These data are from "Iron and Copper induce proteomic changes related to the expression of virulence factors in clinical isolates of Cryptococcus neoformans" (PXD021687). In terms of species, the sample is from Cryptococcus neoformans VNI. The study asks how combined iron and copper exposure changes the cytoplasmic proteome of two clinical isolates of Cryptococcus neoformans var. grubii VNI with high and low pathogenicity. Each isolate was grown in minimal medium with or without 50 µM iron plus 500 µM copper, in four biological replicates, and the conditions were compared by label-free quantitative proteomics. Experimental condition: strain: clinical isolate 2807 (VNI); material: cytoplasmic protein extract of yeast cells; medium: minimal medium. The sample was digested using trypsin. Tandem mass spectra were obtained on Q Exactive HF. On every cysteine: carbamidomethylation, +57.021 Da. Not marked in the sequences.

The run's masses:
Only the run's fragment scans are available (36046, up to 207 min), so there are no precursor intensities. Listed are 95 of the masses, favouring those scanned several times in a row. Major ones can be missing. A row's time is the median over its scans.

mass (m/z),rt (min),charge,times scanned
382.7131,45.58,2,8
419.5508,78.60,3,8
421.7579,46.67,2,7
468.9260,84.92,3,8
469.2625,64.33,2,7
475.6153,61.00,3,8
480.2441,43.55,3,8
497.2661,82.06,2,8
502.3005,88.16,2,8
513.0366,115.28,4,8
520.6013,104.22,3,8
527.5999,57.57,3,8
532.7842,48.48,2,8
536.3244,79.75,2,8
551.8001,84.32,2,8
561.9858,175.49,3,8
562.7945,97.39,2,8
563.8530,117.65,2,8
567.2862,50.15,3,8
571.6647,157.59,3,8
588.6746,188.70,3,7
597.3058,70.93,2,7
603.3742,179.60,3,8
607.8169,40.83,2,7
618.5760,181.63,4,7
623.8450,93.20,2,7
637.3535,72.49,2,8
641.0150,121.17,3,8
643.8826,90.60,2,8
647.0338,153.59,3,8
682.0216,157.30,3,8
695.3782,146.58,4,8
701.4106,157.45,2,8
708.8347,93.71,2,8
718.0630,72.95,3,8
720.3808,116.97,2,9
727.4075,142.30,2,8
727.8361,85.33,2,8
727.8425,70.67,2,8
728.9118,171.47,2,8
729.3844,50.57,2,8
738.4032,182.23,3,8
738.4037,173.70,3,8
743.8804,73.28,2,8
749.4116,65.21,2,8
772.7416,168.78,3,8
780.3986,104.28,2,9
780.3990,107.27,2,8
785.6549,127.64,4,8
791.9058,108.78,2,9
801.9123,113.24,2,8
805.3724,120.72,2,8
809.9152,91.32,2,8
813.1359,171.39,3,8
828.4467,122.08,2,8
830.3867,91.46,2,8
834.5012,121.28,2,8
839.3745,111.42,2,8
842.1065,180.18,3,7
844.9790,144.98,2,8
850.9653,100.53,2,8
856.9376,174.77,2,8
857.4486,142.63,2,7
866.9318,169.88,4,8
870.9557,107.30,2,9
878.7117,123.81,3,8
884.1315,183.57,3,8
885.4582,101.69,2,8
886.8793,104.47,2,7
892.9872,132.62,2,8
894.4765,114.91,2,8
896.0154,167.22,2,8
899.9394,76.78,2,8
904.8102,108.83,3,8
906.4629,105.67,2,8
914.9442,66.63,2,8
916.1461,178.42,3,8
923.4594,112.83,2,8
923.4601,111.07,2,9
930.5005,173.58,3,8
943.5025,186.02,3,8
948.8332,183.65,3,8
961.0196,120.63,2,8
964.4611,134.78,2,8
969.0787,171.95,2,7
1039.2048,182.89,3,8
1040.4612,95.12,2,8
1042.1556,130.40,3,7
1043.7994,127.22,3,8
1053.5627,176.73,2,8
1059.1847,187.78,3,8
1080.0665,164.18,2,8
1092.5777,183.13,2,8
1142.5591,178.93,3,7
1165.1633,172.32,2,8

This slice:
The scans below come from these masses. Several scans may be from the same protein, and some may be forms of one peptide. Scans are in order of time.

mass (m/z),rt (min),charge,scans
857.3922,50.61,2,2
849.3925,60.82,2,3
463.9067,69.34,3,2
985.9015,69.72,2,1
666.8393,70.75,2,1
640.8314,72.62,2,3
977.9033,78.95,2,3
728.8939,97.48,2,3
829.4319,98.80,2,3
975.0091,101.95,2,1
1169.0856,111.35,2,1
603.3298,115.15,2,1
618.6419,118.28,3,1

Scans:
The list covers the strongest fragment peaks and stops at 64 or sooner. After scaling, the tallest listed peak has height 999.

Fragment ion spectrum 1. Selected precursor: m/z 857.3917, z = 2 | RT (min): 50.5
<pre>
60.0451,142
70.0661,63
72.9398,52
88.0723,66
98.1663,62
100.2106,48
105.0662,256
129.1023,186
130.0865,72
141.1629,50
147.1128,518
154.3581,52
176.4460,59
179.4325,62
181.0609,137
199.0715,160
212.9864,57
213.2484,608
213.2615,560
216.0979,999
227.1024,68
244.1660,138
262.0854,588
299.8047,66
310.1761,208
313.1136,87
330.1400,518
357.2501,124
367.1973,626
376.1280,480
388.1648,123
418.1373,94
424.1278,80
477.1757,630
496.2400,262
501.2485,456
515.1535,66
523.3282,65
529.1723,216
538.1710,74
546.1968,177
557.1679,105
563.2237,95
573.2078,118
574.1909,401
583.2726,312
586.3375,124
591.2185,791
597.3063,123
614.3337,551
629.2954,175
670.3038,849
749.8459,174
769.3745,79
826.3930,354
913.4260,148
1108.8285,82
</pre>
Suggested sequence: SQNM[Oxidation]NPISGVSSEGYK [0.99]
Peak assignments: 216.0979 = b2, 670.3038 = y6, 591.2185 = b5, 477.1757 = b4, 367.1973 = y3, 262.0854 = internal-NM[Oxidation], 330.1400 = b3, 147.1128 = y1, 376.1280 = internal-NM[Oxidation]N, 574.1909 = b5-17, 826.3930 = y8, 583.2726 = y5, 496.2400 = y4, 310.1761 = y2, 129.1023 = y1-18, 749.8459 = y14^2+, 199.0715 = b2-17, 913.4260 = y9, 60.0451 = a1, 573.2078 = b5-18, 563.2237 = a5, 313.1136 = b3-17, 769.3745 = y7, 130.0865 = y1-17, 70.0661 = Imm-P

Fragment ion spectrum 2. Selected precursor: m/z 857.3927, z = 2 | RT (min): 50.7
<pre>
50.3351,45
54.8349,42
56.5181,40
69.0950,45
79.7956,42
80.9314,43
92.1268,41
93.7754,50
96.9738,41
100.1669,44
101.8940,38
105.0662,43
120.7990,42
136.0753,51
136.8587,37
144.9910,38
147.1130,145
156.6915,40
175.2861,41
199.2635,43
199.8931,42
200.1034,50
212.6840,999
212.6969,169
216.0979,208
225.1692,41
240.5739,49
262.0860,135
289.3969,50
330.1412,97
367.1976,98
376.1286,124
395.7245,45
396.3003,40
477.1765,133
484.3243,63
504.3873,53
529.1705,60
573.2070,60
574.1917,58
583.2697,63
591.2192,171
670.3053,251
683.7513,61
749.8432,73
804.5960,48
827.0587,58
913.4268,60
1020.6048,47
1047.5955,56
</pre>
Same precursor as scan 1 and at about the same time. Recurring here: scan 1's b4, b5, y1, y3, y5, y6, y9 and y14^2+.
Suggested sequence: SQNM[Oxidation]NPISGVSSEGYK [0.99]
Peak assignments: 670.3053 = y6, 216.0979 = b2, 591.2192 = b5, 147.1130 = y1, 477.1765 = b4, 376.1286 = internal-NM[Oxidation]N, 367.1976 = y3, 330.1412 = b3, 749.8432 = y14^2+, 583.2697 = y5, 573.2070 = b5-18, 913.4268 = y9, 574.1917 = b5-17, 136.0753 = Imm-Y

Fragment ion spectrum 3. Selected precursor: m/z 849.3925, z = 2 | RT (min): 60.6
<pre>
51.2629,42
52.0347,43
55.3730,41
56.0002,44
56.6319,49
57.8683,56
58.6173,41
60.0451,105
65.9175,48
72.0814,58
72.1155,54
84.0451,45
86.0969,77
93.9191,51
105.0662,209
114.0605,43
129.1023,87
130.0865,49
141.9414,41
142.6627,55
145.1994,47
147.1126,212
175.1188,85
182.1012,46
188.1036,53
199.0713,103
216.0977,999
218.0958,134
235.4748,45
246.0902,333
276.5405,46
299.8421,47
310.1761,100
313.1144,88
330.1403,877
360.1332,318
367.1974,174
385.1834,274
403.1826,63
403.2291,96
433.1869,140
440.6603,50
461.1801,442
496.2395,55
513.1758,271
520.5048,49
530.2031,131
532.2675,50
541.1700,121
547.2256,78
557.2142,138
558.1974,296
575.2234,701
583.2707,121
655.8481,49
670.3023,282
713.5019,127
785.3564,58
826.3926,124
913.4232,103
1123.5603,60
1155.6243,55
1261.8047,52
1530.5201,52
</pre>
Relative to scan 1, the neutral mass is about 16.00 Da lighter. The peaks in common include scan 1's y1, y2, y3, y4, y5, y6, y8 and y9. Moved by the same mass: that scan's b4 to 461.1801, b5 to 575.2234.
Suggested sequence: SQNMNPISGVSSEGYK [0.99]
Peak assignments: 216.0977 = b2, 330.1403 = b3, 575.2234 = b5, 461.1801 = b4, 246.0902 = internal-NM, 360.1332 = internal-NMN, 558.1974 = b5-17, 670.3023 = y6, 147.1126 = y1, 367.1974 = y3, 433.1869 = a4, 557.2142 = b5-18, 218.0958 = internal-NM-28, 826.3926 = y8, 583.2707 = y5, 60.0451 = a1, 199.0713 = b2-17, 913.4232 = y9, 310.1761 = y2, 313.1144 = b3-17, 129.1023 = y1-18, 547.2256 = a5, 86.0969 = Imm-L/I, 403.1826 = internal-VSSE, 1123.5603 = y11, 72.0814 = Imm-V, 785.3564 = b7, 496.2395 = y4, 188.1036 = a2, 130.0865 = y1-17, 84.0451 = Imm-E-18

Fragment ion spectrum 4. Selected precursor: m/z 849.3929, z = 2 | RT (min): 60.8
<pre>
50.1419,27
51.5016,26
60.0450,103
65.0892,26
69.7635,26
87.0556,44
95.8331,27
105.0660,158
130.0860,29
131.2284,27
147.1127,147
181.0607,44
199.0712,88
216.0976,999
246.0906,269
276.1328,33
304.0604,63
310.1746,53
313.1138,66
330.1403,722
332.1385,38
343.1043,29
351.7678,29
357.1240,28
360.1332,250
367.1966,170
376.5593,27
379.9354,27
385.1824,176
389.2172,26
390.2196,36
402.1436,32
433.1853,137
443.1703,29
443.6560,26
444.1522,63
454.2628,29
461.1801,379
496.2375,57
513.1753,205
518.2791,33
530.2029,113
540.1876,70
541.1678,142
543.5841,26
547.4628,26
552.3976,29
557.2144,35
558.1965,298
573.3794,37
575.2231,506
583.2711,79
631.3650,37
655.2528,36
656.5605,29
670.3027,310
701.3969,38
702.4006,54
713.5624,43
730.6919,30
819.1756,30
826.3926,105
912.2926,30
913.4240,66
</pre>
Same precursor as scan 3 and at about the same time. Recurring here: that scan's y1, y2, y3, y4, y5, y6, y8 and y9.
Suggested sequence: SQNMNPISGVSSEGYK [0.99]
Peak assignments: 216.0976 = b2, 330.1403 = b3, 575.2231 = b5, 461.1801 = b4, 670.3027 = y6, 558.1965 = b5-17, 246.0906 = internal-NM, 360.1332 = internal-NMN, 367.1966 = y3, 147.1127 = y1, 433.1853 = a4, 826.3926 = y8, 60.0450 = a1, 199.0712 = b2-17, 583.2711 = y5, 913.4240 = y9, 313.1138 = b3-17, 444.1522 = b4-17, 496.2375 = y4, 310.1746 = y2, 87.0556 = Imm-N, 655.2528 = b6-17, 557.2144 = b5-18, 454.2628 = internal-PISGV, 130.0860 = y1-17, 443.1703 = b4-18

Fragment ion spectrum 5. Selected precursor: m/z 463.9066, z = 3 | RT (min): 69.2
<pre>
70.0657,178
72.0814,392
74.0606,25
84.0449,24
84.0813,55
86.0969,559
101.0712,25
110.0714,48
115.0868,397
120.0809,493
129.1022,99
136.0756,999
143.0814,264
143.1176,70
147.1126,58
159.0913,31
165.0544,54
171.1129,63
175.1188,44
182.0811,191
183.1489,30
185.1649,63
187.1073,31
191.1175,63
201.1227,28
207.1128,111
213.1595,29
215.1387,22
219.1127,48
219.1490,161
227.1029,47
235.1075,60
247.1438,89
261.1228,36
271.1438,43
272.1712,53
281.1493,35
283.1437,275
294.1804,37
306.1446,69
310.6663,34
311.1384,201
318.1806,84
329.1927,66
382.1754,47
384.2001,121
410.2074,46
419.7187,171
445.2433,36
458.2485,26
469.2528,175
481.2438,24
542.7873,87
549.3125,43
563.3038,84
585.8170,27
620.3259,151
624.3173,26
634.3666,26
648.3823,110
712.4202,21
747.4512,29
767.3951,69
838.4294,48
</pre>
Suggested sequence: AAYFVAFGPHGPR [0.99]
Peak assignments: 136.0756 = Imm-Y, 120.0809 = Imm-F, 115.0868 = a2, 72.0814 = Imm-V, 283.1437 = internal-YF-28, 143.0814 = b2, 311.1384 = internal-YF, 70.0657 = Imm-P, 469.2528 = y9^2+, 419.7187 = y8^2+, 219.1490 = internal-FV-28, 620.3259 = y6, 384.2001 = y7^2+, 207.1128 = internal-AY-28, 247.1438 = internal-FV, 542.7873 = y10^2+, 563.3038 = y5, 318.1806 = internal-FVA, 143.1176 = internal-VA-28, 306.1446 = b3, 767.3951 = y7, 329.1927 = y3, 171.1129 = internal-VA, 191.1175 = internal-AF-28, 235.1075 = internal-AY, 272.1712 = y2, 219.1127 = internal-AF, 838.4294 = y8, 110.0714 = Imm-H, 382.1754 = internal-AYF, 410.2074 = internal-YFV, 175.1188 = y1, 310.6663 = y6^2+, 624.3173 = y11^2+, 481.2438 = internal-AYFV

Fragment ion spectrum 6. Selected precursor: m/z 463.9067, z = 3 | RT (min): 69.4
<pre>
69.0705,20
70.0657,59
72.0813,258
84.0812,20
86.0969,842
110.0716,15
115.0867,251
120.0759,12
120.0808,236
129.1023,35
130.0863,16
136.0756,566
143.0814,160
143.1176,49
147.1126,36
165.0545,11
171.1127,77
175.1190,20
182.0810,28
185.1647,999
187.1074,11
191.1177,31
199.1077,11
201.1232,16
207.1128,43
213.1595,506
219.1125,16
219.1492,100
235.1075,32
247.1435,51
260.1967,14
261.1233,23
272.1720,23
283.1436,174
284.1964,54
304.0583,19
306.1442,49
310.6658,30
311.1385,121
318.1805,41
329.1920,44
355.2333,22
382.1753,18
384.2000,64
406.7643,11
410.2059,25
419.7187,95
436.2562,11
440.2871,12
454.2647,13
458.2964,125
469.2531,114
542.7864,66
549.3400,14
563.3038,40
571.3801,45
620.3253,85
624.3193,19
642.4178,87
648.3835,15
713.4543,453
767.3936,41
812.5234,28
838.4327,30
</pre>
Same precursor as scan 5 and at about the same time. The peaks in common include that scan's y6^2+, y7, y7^2+, y8, y8^2+, y9^2+, y10^2+ and y11^2+.
Suggested sequence: AAYFVAFGPHGPR [0.99]
Peak assignments: 136.0756 = Imm-Y, 72.0813 = Imm-V, 115.0867 = a2, 120.0808 = Imm-F, 143.0814 = b2, 469.2531 = y9^2+, 419.7187 = y8^2+, 620.3253 = y6, 542.7864 = y10^2+, 384.2000 = y7^2+, 70.0657 = Imm-P, 306.1442 = b3, 329.1920 = y3, 767.3936 = y7, 318.1805 = internal-FVA, 563.3038 = y5, 310.6658 = y6^2+, 838.4327 = y8, 410.2059 = internal-YFV, 272.1720 = y2, 175.1190 = y1, 624.3193 = y11^2+, 382.1753 = internal-AYF, 110.0716 = Imm-H

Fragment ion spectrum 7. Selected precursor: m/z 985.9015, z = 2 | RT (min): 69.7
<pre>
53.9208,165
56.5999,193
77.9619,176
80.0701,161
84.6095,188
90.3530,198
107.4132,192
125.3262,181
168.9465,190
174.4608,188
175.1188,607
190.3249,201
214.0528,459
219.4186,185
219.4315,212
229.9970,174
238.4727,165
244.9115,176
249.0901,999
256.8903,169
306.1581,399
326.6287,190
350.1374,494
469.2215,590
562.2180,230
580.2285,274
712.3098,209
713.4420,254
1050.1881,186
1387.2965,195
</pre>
Suggested sequence: TM[Oxidation]TTEYQEQMNEYMR [0.99]
Peak assignments: 249.0901 = b2, 175.1188 = y1, 469.2215 = y3, 350.1374 = b3, 306.1581 = y2, 580.2285 = b5, 562.2180 = b5-18, 712.3098 = y5

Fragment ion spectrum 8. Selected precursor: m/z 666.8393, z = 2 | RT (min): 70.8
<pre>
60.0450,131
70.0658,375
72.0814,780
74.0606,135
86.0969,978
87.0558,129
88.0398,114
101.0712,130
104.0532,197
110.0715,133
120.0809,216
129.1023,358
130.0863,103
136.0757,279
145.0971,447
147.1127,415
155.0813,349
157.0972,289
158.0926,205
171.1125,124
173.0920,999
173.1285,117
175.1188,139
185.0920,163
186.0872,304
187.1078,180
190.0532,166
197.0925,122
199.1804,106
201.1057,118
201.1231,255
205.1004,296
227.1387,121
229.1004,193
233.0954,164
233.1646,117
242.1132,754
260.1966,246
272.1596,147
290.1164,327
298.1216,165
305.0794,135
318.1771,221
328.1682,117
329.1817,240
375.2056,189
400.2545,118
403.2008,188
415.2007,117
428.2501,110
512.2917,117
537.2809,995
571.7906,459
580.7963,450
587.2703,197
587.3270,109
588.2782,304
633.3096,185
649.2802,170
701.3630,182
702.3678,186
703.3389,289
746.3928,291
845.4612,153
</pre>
Suggested sequence: ATSPMVLDEEIK [0.99]
Peak assignments: 173.0920 = b2, 537.2809 = y9^2+, 86.0969 = Imm-L/I, 72.0814 = Imm-V, 242.1132 = b3-18, 571.7906 = y10-18^2+, 580.7963 = y10^2+, 145.0971 = a2, 147.1127 = y1, 70.0658 = Imm-P, 129.1023 = y1-18, 155.0813 = b2-18, 746.3928 = y6, 157.0972 = internal-SP-28, 260.1966 = y2, 104.0532 = Imm-M, 229.1004 = internal-PM, 633.3096 = y5, 185.0920 = internal-SP, 845.4612 = y7, 74.0606 = Imm-T, 60.0450 = Imm-S, 201.1057 = internal-PM-28, 328.1682 = internal-PMV, 415.2007 = internal-SPMV, 88.0398 = Imm-D, 130.0863 = y1-17

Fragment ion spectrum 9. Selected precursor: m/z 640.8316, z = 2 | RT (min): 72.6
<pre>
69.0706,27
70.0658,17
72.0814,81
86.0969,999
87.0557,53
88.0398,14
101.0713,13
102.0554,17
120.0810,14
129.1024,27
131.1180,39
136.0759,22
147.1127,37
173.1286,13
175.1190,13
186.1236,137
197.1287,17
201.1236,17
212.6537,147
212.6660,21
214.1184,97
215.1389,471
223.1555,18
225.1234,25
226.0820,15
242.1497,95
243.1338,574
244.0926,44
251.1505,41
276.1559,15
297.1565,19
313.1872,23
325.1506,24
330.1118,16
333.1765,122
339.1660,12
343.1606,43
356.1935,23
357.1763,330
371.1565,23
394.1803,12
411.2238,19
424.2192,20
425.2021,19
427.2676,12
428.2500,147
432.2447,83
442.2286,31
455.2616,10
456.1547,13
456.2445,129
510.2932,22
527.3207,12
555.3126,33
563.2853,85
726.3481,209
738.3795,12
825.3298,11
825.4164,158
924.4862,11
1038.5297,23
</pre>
Suggested sequence: ENVLVM[Oxidation]DFLGK [0.98]
Peak assignments: 86.0969 = Imm-L/I, 726.3481 = y6, 825.4164 = y7, 428.2500 = a4, 186.1236 = y2-18, 456.2445 = b4, 72.0814 = Imm-V, 87.0557 = Imm-N, 244.0926 = b2, 343.1606 = b3, 147.1127 = y1, 555.3126 = b5, 129.1024 = y1-18, 325.1506 = b3-18, 102.0554 = a1, 226.0820 = b2-18, 120.0810 = Imm-F, 88.0398 = Imm-D, 527.3207 = a5
Probable second peptide in the scan: IQNVVYMVGEK (2+), giving 242.1497 = b2, 276.1559 = y2, 333.1765 = y3, 356.1935 = b3, 432.2447 = y4, 455.2616 = b4, 563.2853 = y5, 924.4862 = y8, 1038.5297 = y9

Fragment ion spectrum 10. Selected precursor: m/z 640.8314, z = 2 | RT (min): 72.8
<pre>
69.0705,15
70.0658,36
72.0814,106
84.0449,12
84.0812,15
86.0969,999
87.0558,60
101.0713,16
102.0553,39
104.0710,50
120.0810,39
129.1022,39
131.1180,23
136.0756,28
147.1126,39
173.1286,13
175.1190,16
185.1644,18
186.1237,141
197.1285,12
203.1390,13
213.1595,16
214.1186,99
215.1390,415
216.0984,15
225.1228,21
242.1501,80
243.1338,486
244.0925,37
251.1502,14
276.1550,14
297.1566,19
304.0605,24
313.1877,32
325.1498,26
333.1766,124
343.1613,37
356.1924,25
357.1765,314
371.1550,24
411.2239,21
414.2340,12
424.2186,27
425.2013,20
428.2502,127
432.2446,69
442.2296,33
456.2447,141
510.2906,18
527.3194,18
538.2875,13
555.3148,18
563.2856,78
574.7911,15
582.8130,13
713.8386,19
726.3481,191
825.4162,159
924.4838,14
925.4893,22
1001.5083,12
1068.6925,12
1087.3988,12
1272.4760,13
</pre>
Same precursor as scan 9 and at about the same time. The peaks in common include that scan's b2, b3, b4, b5, y1, y6 and y7.
Suggested sequence: ENVLVM[Oxidation]DFLGK [0.95]
Peak assignments: 86.0969 = Imm-L/I, 726.3481 = y6, 825.4162 = y7, 186.1237 = y2-18, 456.2447 = b4, 428.2502 = a4, 72.0814 = Imm-V, 214.1186 = internal-NV, 87.0558 = Imm-N, 147.1126 = y1, 129.1022 = y1-18, 102.0553 = a1, 120.0810 = Imm-F, 343.1613 = b3, 244.0925 = b2, 325.1498 = b3-18, 185.1644 = internal-VL-28, 555.3148 = b5, 527.3194 = a5, 213.1595 = internal-VL, 216.0984 = a2, 84.0812 = Imm-K-17, 538.2875 = b5-17, 84.0449 = Imm-E-18
Probable second peptide in the scan: IQNVVYMVGEK (2+), giving 242.1501 = b2, 276.1550 = y2, 333.1766 = y3, 356.1924 = b3, 432.2446 = y4, 563.2856 = y5, 924.4838 = y8

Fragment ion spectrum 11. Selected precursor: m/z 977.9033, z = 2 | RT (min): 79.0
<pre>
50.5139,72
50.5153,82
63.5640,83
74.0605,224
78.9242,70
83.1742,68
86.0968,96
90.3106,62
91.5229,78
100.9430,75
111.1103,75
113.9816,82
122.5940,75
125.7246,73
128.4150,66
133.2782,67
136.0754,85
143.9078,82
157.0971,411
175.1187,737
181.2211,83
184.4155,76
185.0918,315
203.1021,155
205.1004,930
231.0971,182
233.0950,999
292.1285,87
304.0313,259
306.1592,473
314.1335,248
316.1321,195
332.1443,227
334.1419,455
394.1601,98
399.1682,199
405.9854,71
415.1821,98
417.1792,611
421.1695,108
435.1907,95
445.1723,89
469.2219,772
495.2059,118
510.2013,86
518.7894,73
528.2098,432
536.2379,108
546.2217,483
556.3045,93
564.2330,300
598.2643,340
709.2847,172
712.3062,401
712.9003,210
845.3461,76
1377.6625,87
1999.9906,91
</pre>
Compared with scan 7, this peptide measures about 16.00 Da lighter. Recurring here: that scan's y1, y2, y3 and y5. Moved by the same mass: scan 7's b2 to 233.0950, b3 to 334.1419, b5 to 564.2330.
Suggested sequence: TMTTEYQEQMNEYMR [0.99]
Peak assignments: 233.0950 = b2, 205.1004 = a2, 469.2219 = y3, 175.1187 = y1, 417.1792 = b4-18, 546.2217 = b5-18, 306.1592 = y2, 334.1419 = b3, 712.3062 = y5, 598.2643 = y4, 185.0918 = internal-TT-18, 564.2330 = b5, 314.1335 = internal-TTE-18, 332.1443 = internal-TTE, 74.0605 = a1, 316.1321 = b3-18, 231.0971 = internal-TE, 709.2847 = b6-18, 203.1021 = internal-TT, 495.2059 = internal-TTEY, 421.1695 = internal-EYQ, 536.2379 = a5, 394.1601 = internal-TEY, 435.1907 = b4, 292.1285 = internal-YQ, 136.0754 = Imm-Y

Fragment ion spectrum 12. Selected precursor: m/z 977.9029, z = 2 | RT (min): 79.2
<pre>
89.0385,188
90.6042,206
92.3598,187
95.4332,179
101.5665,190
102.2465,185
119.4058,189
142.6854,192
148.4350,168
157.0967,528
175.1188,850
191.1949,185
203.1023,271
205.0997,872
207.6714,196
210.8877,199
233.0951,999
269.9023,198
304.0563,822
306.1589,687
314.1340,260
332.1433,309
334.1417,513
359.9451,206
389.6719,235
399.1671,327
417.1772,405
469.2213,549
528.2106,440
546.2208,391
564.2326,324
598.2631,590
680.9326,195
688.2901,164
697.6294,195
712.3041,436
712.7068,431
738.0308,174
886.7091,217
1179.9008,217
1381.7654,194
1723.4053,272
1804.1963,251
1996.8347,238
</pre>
The same precursor as scan 11 and at about the same time. The peaks in common include scan 11's b2, b3, b5, y1, y2, y3, y4 and y5.
Suggested sequence: TMTTEYQEQMNEYMR [0.99]
Peak assignments: 233.0951 = b2, 205.0997 = a2, 175.1188 = y1, 306.1589 = y2, 598.2631 = y4, 469.2213 = y3, 334.1417 = b3, 712.3041 = y5, 417.1772 = b4-18, 546.2208 = b5-18, 564.2326 = b5, 332.1433 = internal-TTE, 203.1023 = internal-TT, 314.1340 = internal-TTE-18

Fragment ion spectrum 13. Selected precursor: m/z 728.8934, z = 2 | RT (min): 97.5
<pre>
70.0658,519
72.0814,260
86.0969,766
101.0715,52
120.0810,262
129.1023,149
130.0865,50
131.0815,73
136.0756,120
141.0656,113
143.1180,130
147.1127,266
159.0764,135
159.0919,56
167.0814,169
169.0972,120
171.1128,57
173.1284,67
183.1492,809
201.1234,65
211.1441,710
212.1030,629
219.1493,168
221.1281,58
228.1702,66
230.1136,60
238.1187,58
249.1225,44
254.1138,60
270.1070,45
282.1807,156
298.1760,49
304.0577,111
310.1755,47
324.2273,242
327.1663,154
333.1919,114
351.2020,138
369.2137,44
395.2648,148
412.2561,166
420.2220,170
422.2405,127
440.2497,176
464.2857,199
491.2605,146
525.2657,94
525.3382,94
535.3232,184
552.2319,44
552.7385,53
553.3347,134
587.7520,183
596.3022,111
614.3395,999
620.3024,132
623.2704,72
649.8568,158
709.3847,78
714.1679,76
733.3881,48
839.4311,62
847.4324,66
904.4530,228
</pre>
Suggested sequence: ASAPILGNIEASWK [0.99]
Peak assignments: 614.3395 = y11^2+, 183.1492 = internal-PI-28, 86.0969 = Imm-L/I, 211.1441 = internal-PI, 212.1030 = b3-18, 70.0658 = Imm-P, 147.1127 = y1, 324.2273 = internal-PIL, 904.4530 = y8, 535.3232 = b6-18, 440.2497 = b5, 420.2220 = y3, 412.2561 = a5, 649.8568 = y12^2+, 282.1807 = internal-API, 327.1663 = b4, 129.1023 = y1-18, 395.2648 = internal-APIL, 491.2605 = y4, 159.0764 = b2, 553.3347 = b6, 620.3024 = y5, 143.1180 = internal-LG-28, 422.2405 = b5-18, 169.0972 = internal-AP, 333.1919 = y2, 141.0656 = b2-18, 525.3382 = a6, 131.0815 = a2, 847.4324 = y7, 230.1136 = b3, 171.1128 = internal-LG, 159.0919 = Imm-W, 130.0865 = y1-17, 733.3881 = y6, 369.2137 = internal-SAPI

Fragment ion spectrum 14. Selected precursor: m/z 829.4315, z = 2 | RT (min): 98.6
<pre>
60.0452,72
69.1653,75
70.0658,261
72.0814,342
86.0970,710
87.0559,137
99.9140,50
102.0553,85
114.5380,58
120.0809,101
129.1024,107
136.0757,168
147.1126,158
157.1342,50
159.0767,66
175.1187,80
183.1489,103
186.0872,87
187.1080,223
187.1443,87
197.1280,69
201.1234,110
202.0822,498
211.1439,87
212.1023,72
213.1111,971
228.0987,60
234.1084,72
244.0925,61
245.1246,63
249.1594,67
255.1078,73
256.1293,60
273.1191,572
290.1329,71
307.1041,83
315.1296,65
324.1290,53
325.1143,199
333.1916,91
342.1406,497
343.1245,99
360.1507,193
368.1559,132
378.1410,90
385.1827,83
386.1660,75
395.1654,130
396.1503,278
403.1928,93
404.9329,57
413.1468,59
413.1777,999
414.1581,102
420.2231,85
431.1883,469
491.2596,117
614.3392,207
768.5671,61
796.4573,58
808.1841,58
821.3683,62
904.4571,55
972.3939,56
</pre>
Against scan 13, this peptide measures about 201.08 Da heavier. Recurring here: scan 13's y1, y2, y3, y4, y8 and y11^2+. Shifted by that mass: that scan's b2 to 360.1507 (b4 here), b3 to 431.1883 (b5 here).
Suggested sequence: SNASAPILGNIEASWK [0.99]
Peak assignments: 413.1777 = b5-18, 86.0970 = Imm-L/I, 273.1191 = b3, 202.0822 = b2, 342.1406 = b4-18, 431.1883 = b5, 70.0658 = Imm-P, 614.3392 = y11^2+, 360.1507 = b4, 147.1126 = y1, 87.0559 = Imm-N, 491.2596 = y4, 129.1024 = y1-18, 183.1489 = internal-PI-28, 414.1581 = b5-17, 343.1245 = b4-17, 403.1928 = y3-17, 333.1916 = y2, 186.0872 = internal-NA, 211.1439 = internal-PI, 102.0553 = Imm-E, 420.2231 = y3, 255.1078 = b3-18, 60.0452 = a1, 159.0767 = internal-AS, 245.1246 = a3, 256.1293 = internal-SAP, 904.4571 = y8

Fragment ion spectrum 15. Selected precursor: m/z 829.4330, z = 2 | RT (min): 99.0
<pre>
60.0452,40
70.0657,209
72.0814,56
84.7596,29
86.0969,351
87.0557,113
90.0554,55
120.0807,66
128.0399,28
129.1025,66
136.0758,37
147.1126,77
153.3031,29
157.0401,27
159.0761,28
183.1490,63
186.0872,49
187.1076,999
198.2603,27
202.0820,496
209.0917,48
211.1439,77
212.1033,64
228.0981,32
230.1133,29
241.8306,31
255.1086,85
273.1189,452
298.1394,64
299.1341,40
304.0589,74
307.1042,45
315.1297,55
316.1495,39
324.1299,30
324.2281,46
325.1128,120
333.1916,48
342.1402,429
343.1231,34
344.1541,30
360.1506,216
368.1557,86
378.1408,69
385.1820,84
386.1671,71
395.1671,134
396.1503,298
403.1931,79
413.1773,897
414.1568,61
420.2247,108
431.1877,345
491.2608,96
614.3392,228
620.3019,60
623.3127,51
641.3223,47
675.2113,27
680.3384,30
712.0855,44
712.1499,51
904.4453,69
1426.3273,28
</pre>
Same precursor as scan 14 and at about the same time. Shared peaks include scan 14's b4, b5, y1, y2, y3, y4, y8 and y11^2+.
Suggested sequence: SNASAPILGNIEASWK [0.99]
Peak assignments: 413.1773 = b5-18, 202.0820 = b2, 273.1189 = b3, 342.1402 = b4-18, 86.0969 = Imm-L/I, 431.1877 = b5, 614.3392 = y11^2+, 360.1506 = b4, 70.0657 = Imm-P, 87.0557 = Imm-N, 420.2247 = y3, 491.2608 = y4, 255.1086 = b3-18, 403.1931 = y3-17, 147.1126 = y1, 211.1439 = internal-PI, 904.4453 = y8, 129.1025 = y1-18, 212.1033 = internal-ASA-18, 183.1490 = internal-PI-28, 414.1568 = b5-17, 620.3019 = y5, 623.3127 = b7-18, 186.0872 = internal-NA, 333.1916 = y2, 641.3223 = b7, 324.2281 = internal-PIL, 60.0452 = a1, 343.1231 = b4-17, 344.1541 = internal-NASA, 230.1133 = internal-ASA, 159.0761 = internal-AS

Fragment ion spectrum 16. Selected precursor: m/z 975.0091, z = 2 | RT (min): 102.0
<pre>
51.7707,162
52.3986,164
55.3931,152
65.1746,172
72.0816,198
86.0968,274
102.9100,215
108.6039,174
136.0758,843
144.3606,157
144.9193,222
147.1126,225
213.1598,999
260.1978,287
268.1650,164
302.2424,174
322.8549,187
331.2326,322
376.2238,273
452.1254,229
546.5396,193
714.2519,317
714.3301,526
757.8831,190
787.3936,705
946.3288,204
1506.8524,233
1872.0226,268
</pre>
Suggested sequence: VLYPGIQETASTDGWALK [0.90]
Peak assignments: 213.1598 = b2, 136.0758 = Imm-Y, 787.3936 = y15^2+, 331.2326 = y3, 260.1978 = y2, 86.0968 = Imm-L/I, 376.2238 = b3, 147.1126 = y1, 72.0816 = Imm-V, 268.1650 = internal-PGI

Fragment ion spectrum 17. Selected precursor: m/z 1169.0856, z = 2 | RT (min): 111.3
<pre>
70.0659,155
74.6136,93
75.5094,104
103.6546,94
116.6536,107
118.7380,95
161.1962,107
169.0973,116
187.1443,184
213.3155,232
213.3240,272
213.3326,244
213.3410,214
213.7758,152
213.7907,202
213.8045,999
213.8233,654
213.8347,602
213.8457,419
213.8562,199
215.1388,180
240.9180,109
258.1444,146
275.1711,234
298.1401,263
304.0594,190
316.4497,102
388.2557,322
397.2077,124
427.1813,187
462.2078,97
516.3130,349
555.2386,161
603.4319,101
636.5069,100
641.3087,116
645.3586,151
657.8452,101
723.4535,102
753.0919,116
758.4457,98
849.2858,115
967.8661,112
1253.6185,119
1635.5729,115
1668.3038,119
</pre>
Suggested sequence: TLPAEEQYEVYQQLEQLQK [0.90]
Peak assignments: 516.3130 = y4, 388.2557 = y3, 298.1401 = internal-PAE, 275.1711 = y2, 427.1813 = internal-PAEE, 187.1443 = a2, 215.1388 = b2, 555.2386 = internal-PAEEQ, 70.0659 = Imm-P, 645.3586 = y5, 258.1444 = y2-17, 641.3087 = b6, 758.4457 = y6

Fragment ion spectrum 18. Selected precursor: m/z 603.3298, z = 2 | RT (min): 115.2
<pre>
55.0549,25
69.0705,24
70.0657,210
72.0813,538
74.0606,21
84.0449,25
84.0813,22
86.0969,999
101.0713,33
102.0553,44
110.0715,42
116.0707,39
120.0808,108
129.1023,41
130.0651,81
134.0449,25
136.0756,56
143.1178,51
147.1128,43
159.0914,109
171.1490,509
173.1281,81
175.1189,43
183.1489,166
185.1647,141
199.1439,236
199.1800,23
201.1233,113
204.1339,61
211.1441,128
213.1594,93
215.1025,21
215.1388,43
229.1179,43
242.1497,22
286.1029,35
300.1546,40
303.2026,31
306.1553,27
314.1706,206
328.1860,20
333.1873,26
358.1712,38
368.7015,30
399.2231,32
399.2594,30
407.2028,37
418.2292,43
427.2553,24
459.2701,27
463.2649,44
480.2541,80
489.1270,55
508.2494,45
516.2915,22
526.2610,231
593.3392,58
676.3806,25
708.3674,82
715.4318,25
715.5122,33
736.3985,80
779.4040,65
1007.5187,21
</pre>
Suggested sequence: VVDLADIFTGR [0.99]
Peak assignments: 86.0969 = Imm-L/I, 72.0813 = Imm-V, 171.1490 = a2, 199.1439 = b2, 314.1706 = b3, 201.1233 = internal-DL-28, 120.0808 = Imm-F, 708.3674 = y6, 480.2541 = y4, 779.4040 = y7, 593.3392 = y5, 229.1179 = internal-DL, 175.1189 = y1, 300.1546 = internal-DLA, 399.2231 = internal-VDLA, 399.2594 = a4, 333.1873 = y3, 427.2553 = b4, 1007.5187 = y9, 215.1025 = internal-VD, 74.0606 = Imm-T, 328.1860 = internal-VDL

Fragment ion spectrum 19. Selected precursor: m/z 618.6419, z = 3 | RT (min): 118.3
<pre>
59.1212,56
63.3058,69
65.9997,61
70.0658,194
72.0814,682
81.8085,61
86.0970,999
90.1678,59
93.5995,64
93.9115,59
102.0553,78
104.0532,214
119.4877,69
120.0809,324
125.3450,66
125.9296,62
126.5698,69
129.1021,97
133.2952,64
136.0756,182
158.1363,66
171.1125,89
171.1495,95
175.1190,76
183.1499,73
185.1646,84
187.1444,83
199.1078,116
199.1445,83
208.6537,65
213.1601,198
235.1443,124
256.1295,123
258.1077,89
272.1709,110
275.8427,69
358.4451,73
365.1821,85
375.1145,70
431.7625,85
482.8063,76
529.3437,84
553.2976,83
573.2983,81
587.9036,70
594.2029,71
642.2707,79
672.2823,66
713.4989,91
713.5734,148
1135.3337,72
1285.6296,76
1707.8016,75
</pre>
Suggested sequence: no peptide assigned

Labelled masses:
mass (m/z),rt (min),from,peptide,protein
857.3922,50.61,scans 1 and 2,SQNM[Oxidation]NPISGVSSEGYK,Cytochrome c oxidase subunit 4 (J9W241)
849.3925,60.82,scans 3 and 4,SQNMNPISGVSSEGYK,Cytochrome c oxidase subunit 4 (J9W241)
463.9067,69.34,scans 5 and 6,AAYFVAFGPHGPR,Cytochrome c oxidase subunit 4 (J9W241)
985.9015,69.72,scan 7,TM[Oxidation]TTEYQEQMNEYMR,Cytochrome c oxidase subunit 4 (J9W241)
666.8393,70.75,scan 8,ATSPMVLDEEIK,Mesaconyl-C4 CoA hydratase (J9VMX6)
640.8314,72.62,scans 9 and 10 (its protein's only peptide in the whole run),ENVLVM[Oxidation]DFLGK,Serine/threonine-protein kinase RIO1 (J9VWQ6) (rests on one peptide)
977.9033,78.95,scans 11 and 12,TMTTEYQEQMNEYMR,Cytochrome c oxidase subunit 4 (J9W241)
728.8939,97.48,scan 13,ASAPILGNIEASWK,Cytochrome c oxidase subunit 4 (J9W241)
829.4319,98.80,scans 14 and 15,SNASAPILGNIEASWK,Cytochrome c oxidase subunit 4 (J9W241)
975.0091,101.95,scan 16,VLYPGIQETASTDGWALK,Mesaconyl-C4 CoA hydratase (J9VMX6)
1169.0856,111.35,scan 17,TLPAEEQYEVYQQLEQLQK,Cytochrome c oxidase subunit 4 (J9W241)
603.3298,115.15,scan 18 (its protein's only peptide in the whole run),VVDLADIFTGR,Ran GTPase-activating protein 1 (J9VNF9) (rests on one peptide)
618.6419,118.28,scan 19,not assigned,-

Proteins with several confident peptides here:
- Scans 1, 2, 3, 4, 5, 6, 7, 11, 12, 13, 14, 15 and 17: 6 peptides of Cytochrome c oxidase subunit 4 (CNAG_01991, J9W241). These scans cover residues 32-66, 79-91 and 131-161 of its 167 residues.
- Scans 8 and 16: 2 peptides of Mesaconyl-C4 CoA hydratase (CNAG_06760, J9VMX6). These scans cover residues 158-175 and 288-299 of its 329 residues.